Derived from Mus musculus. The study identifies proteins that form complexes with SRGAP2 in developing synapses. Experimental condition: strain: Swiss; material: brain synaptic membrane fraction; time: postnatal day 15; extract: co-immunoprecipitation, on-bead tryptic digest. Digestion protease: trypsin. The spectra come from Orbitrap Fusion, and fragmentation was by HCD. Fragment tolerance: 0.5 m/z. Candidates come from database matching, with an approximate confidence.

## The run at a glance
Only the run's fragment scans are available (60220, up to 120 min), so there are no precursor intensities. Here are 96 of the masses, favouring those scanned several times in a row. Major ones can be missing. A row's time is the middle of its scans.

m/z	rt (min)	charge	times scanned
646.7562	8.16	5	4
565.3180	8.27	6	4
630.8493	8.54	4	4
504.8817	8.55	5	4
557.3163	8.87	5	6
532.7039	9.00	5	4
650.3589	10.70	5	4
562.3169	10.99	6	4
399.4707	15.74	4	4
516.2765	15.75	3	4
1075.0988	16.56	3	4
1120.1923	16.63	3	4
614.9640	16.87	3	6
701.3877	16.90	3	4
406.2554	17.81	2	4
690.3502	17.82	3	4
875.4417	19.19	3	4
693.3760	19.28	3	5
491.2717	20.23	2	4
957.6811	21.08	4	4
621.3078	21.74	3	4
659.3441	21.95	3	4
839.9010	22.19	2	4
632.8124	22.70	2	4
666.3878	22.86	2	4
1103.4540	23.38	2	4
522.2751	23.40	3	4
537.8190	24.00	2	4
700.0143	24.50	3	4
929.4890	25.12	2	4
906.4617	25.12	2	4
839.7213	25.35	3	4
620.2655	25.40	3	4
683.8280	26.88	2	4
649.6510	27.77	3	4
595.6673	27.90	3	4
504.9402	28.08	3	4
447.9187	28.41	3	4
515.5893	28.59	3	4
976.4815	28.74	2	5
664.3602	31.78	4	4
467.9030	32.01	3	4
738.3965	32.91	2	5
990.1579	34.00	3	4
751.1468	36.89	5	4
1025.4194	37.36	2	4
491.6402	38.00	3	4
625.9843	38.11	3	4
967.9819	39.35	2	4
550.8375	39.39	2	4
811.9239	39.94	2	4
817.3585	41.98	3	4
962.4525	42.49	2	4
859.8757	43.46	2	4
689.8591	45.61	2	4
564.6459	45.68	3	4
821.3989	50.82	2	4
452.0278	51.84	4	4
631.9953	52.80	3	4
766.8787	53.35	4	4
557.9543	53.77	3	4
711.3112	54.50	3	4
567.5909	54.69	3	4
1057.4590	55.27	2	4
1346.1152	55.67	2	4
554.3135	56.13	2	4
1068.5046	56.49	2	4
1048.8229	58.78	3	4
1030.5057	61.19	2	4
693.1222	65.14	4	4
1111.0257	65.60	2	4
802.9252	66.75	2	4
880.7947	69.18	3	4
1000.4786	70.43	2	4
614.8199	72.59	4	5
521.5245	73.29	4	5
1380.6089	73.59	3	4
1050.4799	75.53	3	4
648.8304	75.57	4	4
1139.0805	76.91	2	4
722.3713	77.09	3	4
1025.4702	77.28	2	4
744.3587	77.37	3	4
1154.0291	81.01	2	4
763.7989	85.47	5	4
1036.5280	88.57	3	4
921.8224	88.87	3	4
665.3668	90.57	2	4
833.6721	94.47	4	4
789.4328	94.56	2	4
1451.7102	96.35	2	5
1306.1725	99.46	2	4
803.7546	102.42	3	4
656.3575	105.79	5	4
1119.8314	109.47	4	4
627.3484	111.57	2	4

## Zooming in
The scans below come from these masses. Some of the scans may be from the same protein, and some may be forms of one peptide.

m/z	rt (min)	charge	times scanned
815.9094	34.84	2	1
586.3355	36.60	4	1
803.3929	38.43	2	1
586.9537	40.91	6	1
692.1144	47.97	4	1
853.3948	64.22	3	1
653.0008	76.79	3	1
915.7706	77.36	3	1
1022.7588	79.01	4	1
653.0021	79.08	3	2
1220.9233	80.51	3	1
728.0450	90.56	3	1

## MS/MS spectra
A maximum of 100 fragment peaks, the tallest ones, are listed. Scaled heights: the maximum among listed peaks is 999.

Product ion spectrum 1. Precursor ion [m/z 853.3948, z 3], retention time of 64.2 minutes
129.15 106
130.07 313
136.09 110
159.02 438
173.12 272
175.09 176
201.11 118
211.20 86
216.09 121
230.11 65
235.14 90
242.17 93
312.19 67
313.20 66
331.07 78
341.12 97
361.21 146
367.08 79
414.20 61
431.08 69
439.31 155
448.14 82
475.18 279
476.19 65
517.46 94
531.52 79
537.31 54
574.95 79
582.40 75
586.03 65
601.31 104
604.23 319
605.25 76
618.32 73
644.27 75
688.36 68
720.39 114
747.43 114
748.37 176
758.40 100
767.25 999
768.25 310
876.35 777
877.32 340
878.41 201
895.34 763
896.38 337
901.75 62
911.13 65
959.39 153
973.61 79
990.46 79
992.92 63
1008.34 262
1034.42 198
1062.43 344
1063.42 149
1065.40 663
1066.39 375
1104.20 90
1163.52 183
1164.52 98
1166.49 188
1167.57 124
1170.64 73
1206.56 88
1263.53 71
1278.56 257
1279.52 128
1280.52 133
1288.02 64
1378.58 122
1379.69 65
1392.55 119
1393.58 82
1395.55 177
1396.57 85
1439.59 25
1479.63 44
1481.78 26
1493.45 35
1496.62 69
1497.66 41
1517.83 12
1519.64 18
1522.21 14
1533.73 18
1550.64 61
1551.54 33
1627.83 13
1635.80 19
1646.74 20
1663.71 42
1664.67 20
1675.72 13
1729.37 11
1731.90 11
Peak labels: 175.09 is y1 +R; 361.21 is y2 +W; 475.18 is y3 +N; 604.23 is y4 +E; 767.25 is y5 +Y; 895.34 is y6 +Q; 448.14 is y6^2; 1008.34 is y7 +L; 1065.40 is y8 +G; 1166.49 is y9 +T; 1280.52 is y10 +N; 1395.55 is y11 +D; 1496.62 is y12 +T; 201.11 is b2 +TV; 601.31 is b5 +ERD; 748.37 is b6 +F; 876.35 is b7 +Q; 1062.43 is b8 +W; 1163.52 is b9 +T; 582.40 is b9^2; 1278.56 is b10 +D; 1392.55 is b11 +N; 747.43 is b12^2 +T; 1550.64 is b13 +G; 1663.71 is b14 +L; 990.46 is y7-H2O; 1263.53 is y10-NH3; 1378.58 is y11-NH3; 1479.63 is y12-NH3; 1170.64 is y18-H2O^2; 312.19 is b3-H2O; 173.12 is a2; 720.39 is a6; 1034.42 is a8; 136.09 is Imm-Y; 159.02 is Imm-W; 476.19 is y3 M+1; 605.25 is y4 M+1; 768.25 is y5 M+1; 877.32 is b7 M+1; 1063.42 is b8 M+1; 1066.39 is y8 M+1; 1164.52 is b9 M+1; 1167.57 is y9 M+1; 1279.52 is b10 M+1; 1379.69 is y11-NH3 M+1; 1393.58 is b11 M+1; 1396.57 is y11 M+1; 1497.66 is y12 M+1; 1551.54 is b13 M+1
Best match: TVERDFQWTDNTGLQYENWR
Posterior probability: 0.99
Other contenders: none
Source protein: Neurocan core protein (Ncan, P55066)

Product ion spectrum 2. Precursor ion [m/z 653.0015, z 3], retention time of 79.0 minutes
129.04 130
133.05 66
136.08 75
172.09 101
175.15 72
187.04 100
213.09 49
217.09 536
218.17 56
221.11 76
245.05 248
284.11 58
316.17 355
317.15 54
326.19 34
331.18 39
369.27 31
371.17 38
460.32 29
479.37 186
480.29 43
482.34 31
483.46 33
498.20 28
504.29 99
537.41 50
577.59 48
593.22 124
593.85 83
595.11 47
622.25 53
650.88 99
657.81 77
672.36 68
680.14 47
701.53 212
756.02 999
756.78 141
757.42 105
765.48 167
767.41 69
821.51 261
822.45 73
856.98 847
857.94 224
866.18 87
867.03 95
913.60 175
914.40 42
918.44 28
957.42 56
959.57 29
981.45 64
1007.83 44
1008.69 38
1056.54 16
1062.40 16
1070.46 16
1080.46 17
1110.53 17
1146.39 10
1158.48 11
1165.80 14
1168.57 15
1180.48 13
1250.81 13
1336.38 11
Peak labels: 175.15 is y1 +R; 331.18 is y2 +R; 460.32 is y3 +E; 957.42 is y8; 479.37 is y8^2; 650.88 is y11^2 +DLD; 756.02 is y13^2 +PL; 504.29 is y13^3; 821.51 is y14^2 +M; 856.98 is y15^2 +A; 913.60 is y16^2 +L; 245.05 is b2 +ML; 316.17 is b3 +A; 217.09 is a2; 593.22 is y10^2 or b11^2
Best match: MLAMPLDLDALSPEERR
Posterior probability: 0.99
Other contenders: none
Source protein: Large ribosomal subunit protein mL55 (Mrpl55, Q9CZ83)

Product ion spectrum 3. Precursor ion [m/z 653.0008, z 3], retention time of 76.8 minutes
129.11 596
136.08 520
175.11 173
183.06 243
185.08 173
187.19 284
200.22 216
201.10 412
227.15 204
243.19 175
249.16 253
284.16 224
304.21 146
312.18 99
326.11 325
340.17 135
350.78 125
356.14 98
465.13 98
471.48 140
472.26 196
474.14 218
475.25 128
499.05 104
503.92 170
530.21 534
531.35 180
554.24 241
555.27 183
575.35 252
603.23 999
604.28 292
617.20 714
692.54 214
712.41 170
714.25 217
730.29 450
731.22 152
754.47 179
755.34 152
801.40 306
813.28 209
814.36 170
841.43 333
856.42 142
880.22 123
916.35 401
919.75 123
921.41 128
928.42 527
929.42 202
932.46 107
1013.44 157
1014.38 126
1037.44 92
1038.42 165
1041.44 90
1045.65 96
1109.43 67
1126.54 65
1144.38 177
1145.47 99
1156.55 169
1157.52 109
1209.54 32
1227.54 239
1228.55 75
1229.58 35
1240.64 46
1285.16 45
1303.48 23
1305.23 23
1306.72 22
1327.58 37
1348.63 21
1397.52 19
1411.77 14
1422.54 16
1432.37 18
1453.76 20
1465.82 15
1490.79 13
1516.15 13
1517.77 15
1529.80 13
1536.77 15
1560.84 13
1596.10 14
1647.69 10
Peak labels: 175.11 is y1 +R; 304.21 is y2 +E; 530.21 is y4 +PE; 617.20 is y5 +S; 730.29 is y6 +L; 801.40 is y7 +A; 916.35 is y8 +D; 1144.38 is y10 +DL; 201.10 is b3^2 +RML; 472.26 is b4 +A; 603.23 is b5 +M; 350.78 is b6^2 +P; 813.28 is b7 +L; 928.42 is b8 +D; 465.13 is b8^2; 1041.44 is b9 +L; 1156.55 is b10 +D; 1227.54 is b11 +A; 714.25 is b13^2 +LS; 1126.54 is y10-H2O; 1240.64 is y11-NH3; 1209.54 is b11-H2O; 129.11 is a1; 531.35 is y4 M+1; 604.28 is b5 M+1; 731.22 is y6 M+1; 929.42 is b8 M+1; 1145.47 is y10 M+1; 1157.52 is b10 M+1; 1228.55 is b11 M+1
Best match: RMLAMPLDLDALSPEER
Posterior probability: 0.99
Other contenders: none
Source protein: Large ribosomal subunit protein mL55 (Mrpl55, Q9CZ83)

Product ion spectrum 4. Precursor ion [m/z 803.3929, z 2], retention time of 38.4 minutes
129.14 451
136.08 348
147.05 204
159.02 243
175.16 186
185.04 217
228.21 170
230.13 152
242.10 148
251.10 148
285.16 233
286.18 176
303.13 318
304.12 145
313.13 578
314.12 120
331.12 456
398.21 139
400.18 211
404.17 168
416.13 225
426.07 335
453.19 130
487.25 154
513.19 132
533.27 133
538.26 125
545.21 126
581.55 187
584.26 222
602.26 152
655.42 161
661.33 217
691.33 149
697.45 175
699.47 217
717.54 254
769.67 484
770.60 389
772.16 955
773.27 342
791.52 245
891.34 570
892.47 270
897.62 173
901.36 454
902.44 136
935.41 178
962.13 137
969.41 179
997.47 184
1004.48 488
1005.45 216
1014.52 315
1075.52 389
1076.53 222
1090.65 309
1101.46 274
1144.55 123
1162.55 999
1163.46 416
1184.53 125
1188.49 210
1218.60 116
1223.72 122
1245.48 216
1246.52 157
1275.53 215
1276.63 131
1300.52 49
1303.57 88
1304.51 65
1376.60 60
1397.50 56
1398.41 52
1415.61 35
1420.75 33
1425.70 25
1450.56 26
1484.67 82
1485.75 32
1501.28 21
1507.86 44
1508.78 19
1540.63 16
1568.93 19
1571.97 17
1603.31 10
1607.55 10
Peak labels: 303.13 is y2 +HF; 404.17 is y3 +T; 533.27 is y4 +E; 661.33 is y5 +K; 891.34 is y7 +TE; 1004.48 is y8 +I; 1075.52 is y9 +A; 538.26 is y9^2; 1162.55 is y10 +S; 1376.60 is y12 +TI; 717.54 is y13^2 +G; 230.13 is b3 +GDG; 331.12 is b4 +T; 602.26 is b7 +ISA; 1303.57 is b13; 285.16 is y2-H2O; 1144.55 is y10-H2O; 1415.61 is y13-H2O; 313.13 is b4-H2O; 513.19 is b6-H2O; 584.26 is b7-H2O; 1184.53 is b12-H2O; 416.13 is a5; 1275.53 is y11 or a13; 892.47 is y7 M+1; 1005.45 is y8 M+1; 1076.53 is y9 M+1; 1163.46 is y10 M+1; 1304.51 is b13 M+1
Best match: GDGTISAITEKETHF
Posterior probability: 0.99
Other contenders: none
Source protein: Sodium- and chloride-dependent GABA transporter 3 (Slc6a11, P31650)

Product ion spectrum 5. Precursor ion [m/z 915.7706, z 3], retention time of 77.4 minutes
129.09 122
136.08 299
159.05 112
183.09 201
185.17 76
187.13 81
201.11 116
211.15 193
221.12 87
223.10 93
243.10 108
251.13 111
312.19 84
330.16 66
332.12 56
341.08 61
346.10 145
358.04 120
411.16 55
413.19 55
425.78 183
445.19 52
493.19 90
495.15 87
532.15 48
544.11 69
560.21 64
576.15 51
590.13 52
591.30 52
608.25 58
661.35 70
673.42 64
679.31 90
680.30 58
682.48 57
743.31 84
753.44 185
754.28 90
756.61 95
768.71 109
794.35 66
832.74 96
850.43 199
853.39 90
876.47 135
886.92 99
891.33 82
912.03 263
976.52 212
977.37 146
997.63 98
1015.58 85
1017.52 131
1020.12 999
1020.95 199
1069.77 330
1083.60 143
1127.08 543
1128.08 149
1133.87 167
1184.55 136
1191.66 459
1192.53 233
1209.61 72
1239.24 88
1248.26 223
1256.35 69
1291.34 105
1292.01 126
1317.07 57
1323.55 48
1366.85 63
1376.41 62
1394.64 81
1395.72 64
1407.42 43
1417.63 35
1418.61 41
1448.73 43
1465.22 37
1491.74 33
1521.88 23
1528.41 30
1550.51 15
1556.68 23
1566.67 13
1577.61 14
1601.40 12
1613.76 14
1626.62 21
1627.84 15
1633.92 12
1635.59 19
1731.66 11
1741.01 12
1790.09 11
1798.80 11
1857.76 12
Peak labels: 768.71 is y14^2; 876.47 is y16^2 +SE; 912.03 is y17^2 +A; 1020.12 is y19^2 +SE; 1069.77 is y20^2 +V; 1127.08 is y21^2 +D; 1191.66 is y22^2 +E; 1248.26 is y23^2 +L; 1292.01 is y24^2 +S; 251.13 is b2 +YS; 493.19 is b4 +LE; 608.25 is b5 +D; 794.35 is b7 +VS; 332.12 is y3-NH3; 445.19 is y4-NH3; 591.30 is y5-H2O; 1239.24 is y23-H2O^2; 346.10 is b3-H2O; 590.13 is b5-H2O; 223.10 is a2; 679.31 is a6; 832.74 is y23^3 or y15^2; 976.52 is y18^2 or b9-H2O; 136.08 is Imm-Y
Best match: YSLEDVSEASEQSNRDAALAFLSSR
Posterior probability: 0.99
Other contenders: none
Source protein: U5 small nuclear ribonucleoprotein TSSC4 (Tssc4, Q9JHE7)

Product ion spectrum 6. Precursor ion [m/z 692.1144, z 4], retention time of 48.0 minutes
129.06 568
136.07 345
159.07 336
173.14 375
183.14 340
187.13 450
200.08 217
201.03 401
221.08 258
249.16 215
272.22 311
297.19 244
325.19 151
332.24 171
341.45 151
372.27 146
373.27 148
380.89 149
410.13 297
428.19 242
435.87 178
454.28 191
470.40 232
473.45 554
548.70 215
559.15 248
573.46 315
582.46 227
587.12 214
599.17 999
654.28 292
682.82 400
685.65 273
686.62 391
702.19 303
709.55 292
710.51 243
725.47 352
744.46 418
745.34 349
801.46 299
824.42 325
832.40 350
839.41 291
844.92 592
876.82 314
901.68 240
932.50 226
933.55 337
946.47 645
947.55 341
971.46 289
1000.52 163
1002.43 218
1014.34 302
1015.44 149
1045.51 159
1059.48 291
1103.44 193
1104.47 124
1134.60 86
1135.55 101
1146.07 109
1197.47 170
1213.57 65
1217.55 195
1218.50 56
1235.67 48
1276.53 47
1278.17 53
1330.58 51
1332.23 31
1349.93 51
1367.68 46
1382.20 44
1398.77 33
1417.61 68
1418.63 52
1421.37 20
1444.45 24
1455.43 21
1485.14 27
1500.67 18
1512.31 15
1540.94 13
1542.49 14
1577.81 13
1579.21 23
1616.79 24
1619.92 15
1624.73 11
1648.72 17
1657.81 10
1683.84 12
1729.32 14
Peak labels: 428.19 is y4; 372.27 is y7^2 +ESV; 1002.43 is y10 +GDS; 1103.44 is y11 +T; 1217.55 is y12 +N; 1330.58 is y13 +L; 1417.61 is y14 +S; 801.46 is y16^2 +LA; 844.92 is y17^2 +S; 901.68 is y18^2 +L; 1135.55 is y23^2; 221.08 is b4^2; 249.16 is b5^2 +G; 832.40 is b17^2; 129.06 is y1-H2O; 410.13 is y4-H2O; 946.47 is b10-H2O; 1059.48 is b11-H2O; 473.45 is y14^3 or y9^2; 709.55 is y14^2 or b15-H2O^2; 947.55 is b10-H2O M+1; 1104.47 is y11 M+1; 1218.50 is y12 M+1; 1418.63 is y14 M+1
Best match: TPIKGPPVSSLSLASLNTGDSESVHSGK
Posterior probability: 0.99
Other contenders: none
Source protein: Calmodulin-regulated spectrin-associated protein 2 (Camsap2, Q8C1B1)

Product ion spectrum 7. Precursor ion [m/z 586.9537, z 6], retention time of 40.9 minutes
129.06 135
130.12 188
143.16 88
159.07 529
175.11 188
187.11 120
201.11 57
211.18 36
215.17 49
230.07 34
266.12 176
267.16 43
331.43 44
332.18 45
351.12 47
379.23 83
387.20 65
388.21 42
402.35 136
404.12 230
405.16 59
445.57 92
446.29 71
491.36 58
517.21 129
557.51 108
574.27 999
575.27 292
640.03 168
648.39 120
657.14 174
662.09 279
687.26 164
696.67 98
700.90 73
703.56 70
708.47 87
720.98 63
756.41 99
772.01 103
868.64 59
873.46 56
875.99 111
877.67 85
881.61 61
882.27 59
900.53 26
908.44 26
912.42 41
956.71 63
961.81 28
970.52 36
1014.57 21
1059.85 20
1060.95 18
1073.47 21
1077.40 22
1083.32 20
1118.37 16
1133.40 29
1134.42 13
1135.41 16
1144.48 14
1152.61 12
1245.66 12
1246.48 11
Peak labels: 175.11 is y1 +R; 404.12 is y3 +ND; 517.21 is y4 +L; 574.27 is y5 +G; 687.26 is y6 +I; 129.06 is b2 +AG; 266.12 is b3 +H; 379.23 is b4 +L; 402.35 is b8^2; 445.57 is b9^2 +S; 1245.66 is b12 +PEE; 772.01 is b21^3; 387.20 is y3-NH3; 648.39 is b7-H2O; 159.07 is Imm-W; 405.16 is y3 M+1; 575.27 is y5 M+1; 1246.48 is b12 M+1
Best match: AGHLTSVHSPEEHKFINSFGHENSWIGLNDR at M+1
Posterior probability: 0.85
Other contenders: none
Source protein: Neurocan core protein (Ncan, P55066)

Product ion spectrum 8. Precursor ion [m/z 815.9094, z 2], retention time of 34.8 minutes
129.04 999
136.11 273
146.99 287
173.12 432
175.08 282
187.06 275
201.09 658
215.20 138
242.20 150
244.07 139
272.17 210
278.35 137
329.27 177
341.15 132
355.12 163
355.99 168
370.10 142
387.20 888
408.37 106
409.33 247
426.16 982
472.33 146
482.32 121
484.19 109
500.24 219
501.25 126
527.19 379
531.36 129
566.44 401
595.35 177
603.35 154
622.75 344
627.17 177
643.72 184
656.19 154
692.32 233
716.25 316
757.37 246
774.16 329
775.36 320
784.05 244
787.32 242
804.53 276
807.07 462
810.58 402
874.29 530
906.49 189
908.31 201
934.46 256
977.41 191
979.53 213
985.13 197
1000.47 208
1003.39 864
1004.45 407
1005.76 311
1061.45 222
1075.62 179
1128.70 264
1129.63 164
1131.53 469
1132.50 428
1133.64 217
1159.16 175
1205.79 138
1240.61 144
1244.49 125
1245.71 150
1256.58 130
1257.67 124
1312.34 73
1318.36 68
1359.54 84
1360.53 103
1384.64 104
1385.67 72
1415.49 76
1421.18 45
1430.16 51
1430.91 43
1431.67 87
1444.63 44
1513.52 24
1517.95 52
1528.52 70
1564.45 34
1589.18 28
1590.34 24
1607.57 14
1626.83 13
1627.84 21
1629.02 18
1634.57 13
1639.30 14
Peak labels: 175.08 is y1 +R; 329.27 is y3 +PG; 426.16 is y4 +P; 527.19 is y5 +T; 656.19 is y6 +E; 787.32 is y7 +M; 874.29 is y8 +S; 1003.39 is y9 +E; 1131.53 is y10 +K; 566.44 is y10^2; 1244.49 is y11 +I; 622.75 is y11^2; 1359.54 is y12 +D; 716.25 is y13^2 +A; 201.09 is b2 +SL; 272.17 is b3 +A; 387.20 is b4 +D; 500.24 is b5 +I; 757.37 is b7 +KE; 603.35 is b11^2; 482.32 is b5-H2O; 173.12 is a2; 244.07 is a3; 472.33 is a5; 807.07 is parent-H2O^2; 1004.45 is y9 M+1
Best match: SLADIKESMETPPGR
Posterior probability: 0.99
Other contenders: none
Source protein: Calmodulin-regulated spectrin-associated protein 2 (Camsap2, Q8C1B1)

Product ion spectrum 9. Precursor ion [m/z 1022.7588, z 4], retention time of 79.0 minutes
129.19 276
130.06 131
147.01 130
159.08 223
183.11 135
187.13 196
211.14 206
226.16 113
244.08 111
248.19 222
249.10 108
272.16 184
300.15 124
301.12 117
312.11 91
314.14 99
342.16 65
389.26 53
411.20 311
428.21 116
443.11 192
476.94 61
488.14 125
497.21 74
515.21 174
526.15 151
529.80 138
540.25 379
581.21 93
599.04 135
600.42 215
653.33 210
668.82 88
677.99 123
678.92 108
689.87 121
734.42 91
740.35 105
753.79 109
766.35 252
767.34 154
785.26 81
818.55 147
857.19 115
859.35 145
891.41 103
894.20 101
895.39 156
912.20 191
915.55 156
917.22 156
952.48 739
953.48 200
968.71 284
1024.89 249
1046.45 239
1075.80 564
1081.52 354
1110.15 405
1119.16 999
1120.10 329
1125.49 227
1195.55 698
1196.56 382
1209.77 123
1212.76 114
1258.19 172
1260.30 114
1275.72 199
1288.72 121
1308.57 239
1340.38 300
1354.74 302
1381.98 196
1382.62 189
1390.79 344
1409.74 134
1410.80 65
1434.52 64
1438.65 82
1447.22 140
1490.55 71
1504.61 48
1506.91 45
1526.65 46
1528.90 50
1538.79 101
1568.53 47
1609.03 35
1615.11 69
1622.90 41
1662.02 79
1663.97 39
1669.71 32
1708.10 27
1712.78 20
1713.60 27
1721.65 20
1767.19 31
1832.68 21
Peak labels: 147.01 is y1 +K; 248.19 is y2 +T; 411.20 is y3 +Y; 540.25 is y4 +E; 653.33 is y5 +L; 766.35 is y6 +I; 895.39 is y7 +E; 952.48 is y8 +G; 476.94 is y8^2; 1081.52 is y9 +E; 1195.55 is y10 +N; 1308.57 is y11 +L; 1409.74 is y12 +T; 1538.79 is y13 +E; 300.15 is b2 +WL; 428.21 is b3 +K; 515.21 is b4 +S; 818.55 is b14^2; 968.71 is b16^2 +WN; 1024.89 is b17^2 +L; 1075.80 is b18^2 +T; 1119.16 is b19^2 +S; 1275.72 is b22^2 +PSE; 1340.38 is b23^2 +E; 1390.79 is b24^2 +T; 1447.22 is b25^2 +L; 1046.45 is b27^3 +NE; 1662.02 is b29^2 +GE; 497.21 is b4-H2O; 1110.15 is b19-H2O^2; 272.16 is a2; 1438.65 is b25-NH3^2 or b25-H2O^2; 159.08 is Imm-W; 767.34 is y6 M+1; 953.48 is y8 M+1; 1196.56 is y10 M+1; 1410.80 is y12 M+1
Best match: WLKSPTTPVDPERQWNLTSPSEETLNEGEILEYTK
Posterior probability: 0.99
Other contenders: none
Source protein: Calmodulin-regulated spectrin-associated protein 2 (Camsap2, Q8C1B1)

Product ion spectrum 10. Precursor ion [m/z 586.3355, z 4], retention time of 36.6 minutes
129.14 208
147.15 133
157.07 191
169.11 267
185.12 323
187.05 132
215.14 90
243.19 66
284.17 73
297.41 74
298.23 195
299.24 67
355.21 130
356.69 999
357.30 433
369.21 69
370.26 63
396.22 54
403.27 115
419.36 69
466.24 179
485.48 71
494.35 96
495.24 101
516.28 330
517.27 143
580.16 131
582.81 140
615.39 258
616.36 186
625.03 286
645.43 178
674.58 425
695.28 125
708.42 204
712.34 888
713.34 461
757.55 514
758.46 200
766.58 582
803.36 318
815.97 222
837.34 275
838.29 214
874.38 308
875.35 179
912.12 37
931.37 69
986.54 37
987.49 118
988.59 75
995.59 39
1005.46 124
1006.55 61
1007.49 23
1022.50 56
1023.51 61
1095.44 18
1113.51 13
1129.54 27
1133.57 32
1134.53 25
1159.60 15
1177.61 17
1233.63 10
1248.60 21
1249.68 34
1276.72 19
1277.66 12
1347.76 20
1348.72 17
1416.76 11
Peak labels: 147.15 is y1 +K; 403.27 is y4 +NAA; 516.28 is y5 +L; 615.39 is y6 +V; 712.34 is y7 +P; 356.69 is y7^2; 995.59 is y10 +PSV; 355.21 is b3 +VVR; 708.42 is b7; 837.34 is b8 +E; 419.36 is b8^2; 1005.46 is b10 +PA; 1133.57 is b11 +K; 1248.60 is b12 +D; 625.03 is b12^2; 1347.76 is b13 +V; 674.58 is b13^2; 766.58 is b15^2 +PS; 815.97 is b16^2 +V; 129.14 is y1-H2O; 987.49 is b10-H2O; 494.35 is b10-H2O^2; 757.55 is b15-H2O^2; 517.27 is y5 M+1; 713.34 is y7 M+1; 1006.55 is b10 M+1; 1134.53 is b11 M+1; 1348.72 is b13 M+1
Best match: VVRPQGAEPAKDVPSVPVLNAAK
Posterior probability: 0.99
Other contenders: none
Source protein: Calmodulin-regulated spectrin-associated protein 2 (Camsap2, Q8C1B1)

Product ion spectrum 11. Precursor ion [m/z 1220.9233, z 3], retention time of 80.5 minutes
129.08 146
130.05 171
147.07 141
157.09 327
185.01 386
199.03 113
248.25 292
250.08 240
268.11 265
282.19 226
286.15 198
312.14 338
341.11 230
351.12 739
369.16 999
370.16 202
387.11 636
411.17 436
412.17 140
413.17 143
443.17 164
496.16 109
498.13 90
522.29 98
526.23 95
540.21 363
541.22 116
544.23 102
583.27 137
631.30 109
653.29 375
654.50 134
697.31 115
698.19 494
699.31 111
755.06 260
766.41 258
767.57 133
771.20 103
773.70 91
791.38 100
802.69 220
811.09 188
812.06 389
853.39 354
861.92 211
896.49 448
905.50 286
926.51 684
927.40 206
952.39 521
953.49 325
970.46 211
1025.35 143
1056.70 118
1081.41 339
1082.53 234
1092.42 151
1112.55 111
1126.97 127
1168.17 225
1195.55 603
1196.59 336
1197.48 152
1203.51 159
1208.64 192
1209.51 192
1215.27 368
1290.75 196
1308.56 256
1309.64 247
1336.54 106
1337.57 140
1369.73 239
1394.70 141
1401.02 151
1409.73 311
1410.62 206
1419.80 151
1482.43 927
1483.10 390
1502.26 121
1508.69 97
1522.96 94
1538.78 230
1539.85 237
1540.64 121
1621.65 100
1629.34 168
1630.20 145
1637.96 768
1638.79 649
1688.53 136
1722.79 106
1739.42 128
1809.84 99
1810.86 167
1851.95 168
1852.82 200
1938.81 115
Compared with scan 9, the neutral mass is about 427.26 Da lighter. Shared peaks include that scan's y5, y6, y8, y9, y10, y11, y12 and y13. Moved by the same mass, divided by the ion's charge: scan 9's b16^2 to 755.06 (b13^2 here), b18^2 to 861.92 (b15^2 here), b19^2 to 905.50 (b16^2 here), b23^2 to 1126.97 (b20^2 here).
Peak labels: 147.07 is y1 +K; 411.17 is y3 +YT; 540.21 is y4 +E; 653.29 is y5 +L; 766.41 is y6 +I; 952.39 is y8 +GE; 1081.41 is y9 +E; 1195.55 is y10 +N; 1308.56 is y11 +L; 1409.73 is y12 +T; 1538.78 is y13 +E; 1851.95 is y16 +PSE; 926.51 is y16^2; 1938.81 is y17 +S; 970.46 is y17^2; 1482.43 is y25^2; 1539.85 is y26^2 +D; 1637.96 is y28^2 +PV; 1092.42 is y28^3; 1688.53 is y29^2 +T; 185.01 is b2 +SP; 286.15 is b3 +T; 387.11 is b4 +T; 583.27 is b6 +PV; 698.19 is b7 +D; 1208.64 is b11; 1394.70 is b12 +W; 1508.69 is b13 +N; 755.06 is b13^2; 1621.65 is b14 +L; 1722.79 is b15 +T; 861.92 is b15^2; 1809.84 is b16 +S; 905.50 is b16^2; 1126.97 is b20^2; 1290.75 is b23^2 +TLN; 129.08 is y1-H2O; 130.05 is y1-NH3; 522.29 is y4-H2O; 268.11 is b3-H2O; 369.16 is b4-H2O; 896.49 is b16-H2O^2; 1168.17 is b21-H2O^2; 157.09 is a2; 370.16 is b4-H2O M+1; 412.17 is y3 M+1; 541.22 is y4 M+1; 699.31 is b7 M+1; 767.57 is y6 M+1; 953.49 is y8 M+1; 1082.53 is y9 M+1; 1196.59 is y10 M+1; 1309.64 is y11 M+1; 1410.62 is y12 M+1; 1852.82 is y16 M+1
Best match: SPTTPVDPERQWNLTSPSEETLNEGEILEYTK
Posterior probability: 0.99
Other contenders: none
Source protein: Calmodulin-regulated spectrin-associated protein 2 (Camsap2, Q8C1B1)

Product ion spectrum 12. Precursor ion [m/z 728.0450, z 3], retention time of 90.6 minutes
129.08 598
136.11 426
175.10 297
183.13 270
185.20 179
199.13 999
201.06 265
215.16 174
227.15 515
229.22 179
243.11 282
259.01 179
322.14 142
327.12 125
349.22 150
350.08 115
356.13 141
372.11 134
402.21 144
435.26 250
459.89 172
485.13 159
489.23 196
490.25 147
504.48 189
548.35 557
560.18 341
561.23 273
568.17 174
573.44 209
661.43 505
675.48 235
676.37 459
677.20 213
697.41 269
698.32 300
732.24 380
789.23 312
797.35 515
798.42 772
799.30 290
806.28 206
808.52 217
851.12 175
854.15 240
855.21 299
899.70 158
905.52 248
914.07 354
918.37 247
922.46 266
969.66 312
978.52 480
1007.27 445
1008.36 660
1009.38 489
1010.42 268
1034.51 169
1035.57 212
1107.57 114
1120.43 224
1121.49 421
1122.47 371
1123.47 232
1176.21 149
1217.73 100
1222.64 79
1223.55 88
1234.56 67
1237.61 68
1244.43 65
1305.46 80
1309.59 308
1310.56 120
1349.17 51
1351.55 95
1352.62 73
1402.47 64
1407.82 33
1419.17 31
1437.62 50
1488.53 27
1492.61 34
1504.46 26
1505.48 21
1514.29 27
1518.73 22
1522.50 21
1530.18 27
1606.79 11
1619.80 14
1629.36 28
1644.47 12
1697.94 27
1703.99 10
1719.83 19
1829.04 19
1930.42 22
Peak labels: 175.10 is y1 +R; 322.14 is y2 +F; 435.26 is y3 +L; 548.35 is y4 +I; 661.43 is y5 +L; 808.52 is y6 +F; 922.46 is y7 +N; 1107.57 is y9 +AN; 1222.64 is y10 +D; 1309.59 is y11 +S; 1437.62 is y12 +K; 1697.94 is y14 +ME; 914.07 is y15^2 +E; 978.52 is y16^2 +E; 227.15 is b2 +IL; 356.13 is b3 +E; 485.13 is b4 +E; 243.11 is b4^2; 199.13 is a2; 1310.56 is y11 M+1
Best match: ILEEMEKSDANNFLILFR
Posterior probability: 0.99
Other contenders: none
Source protein: Calmodulin-regulated spectrin-associated protein 2 (Camsap2, Q8C1B1)

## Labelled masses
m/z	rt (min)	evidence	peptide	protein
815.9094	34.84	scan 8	SLADIKESMETPPGR	Camsap2
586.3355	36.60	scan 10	VVRPQGAEPAKDVPSVPVLNAAK	Camsap2
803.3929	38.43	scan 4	GDGTISAITEKETHF	Slc6a11
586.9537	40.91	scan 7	AGHLTSVHSPEEHKFINSFGHENSWIGLNDR at M+1	Ncan
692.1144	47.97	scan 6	TPIKGPPVSSLSLASLNTGDSESVHSGK	Camsap2
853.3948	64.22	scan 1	TVERDFQWTDNTGLQYENWR	Ncan
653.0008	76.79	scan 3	RMLAMPLDLDALSPEER	Mrpl55
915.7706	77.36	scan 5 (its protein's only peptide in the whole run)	YSLEDVSEASEQSNRDAALAFLSSR	Tssc4 (rests on one peptide)
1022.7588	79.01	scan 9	WLKSPTTPVDPERQWNLTSPSEETLNEGEILEYTK	Camsap2
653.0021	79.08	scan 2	MLAMPLDLDALSPEERR	Mrpl55
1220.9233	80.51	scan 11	SPTTPVDPERQWNLTSPSEETLNEGEILEYTK	Camsap2
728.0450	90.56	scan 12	ILEEMEKSDANNFLILFR	Camsap2

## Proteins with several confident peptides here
- Scans 1 and 7: 2 peptides of Neurocan core protein (Ncan, P55066). These scans cover residues 1072-1122 of its 1268 residues.
- Scans 2 and 3: 2 peptides of Large ribosomal subunit protein mL55 (Mrpl55, Q9CZ83). These scans cover residues 72-89 of its 127 residues.
- Scans 6, 8, 9, 10, 11 and 12: 6 peptides of Calmodulin-regulated spectrin-associated protein 2 (Camsap2, Q8C1B1). These scans cover residues 335-357, 818-867, 1251-1278 and 1358-1375 of its 1461 residues.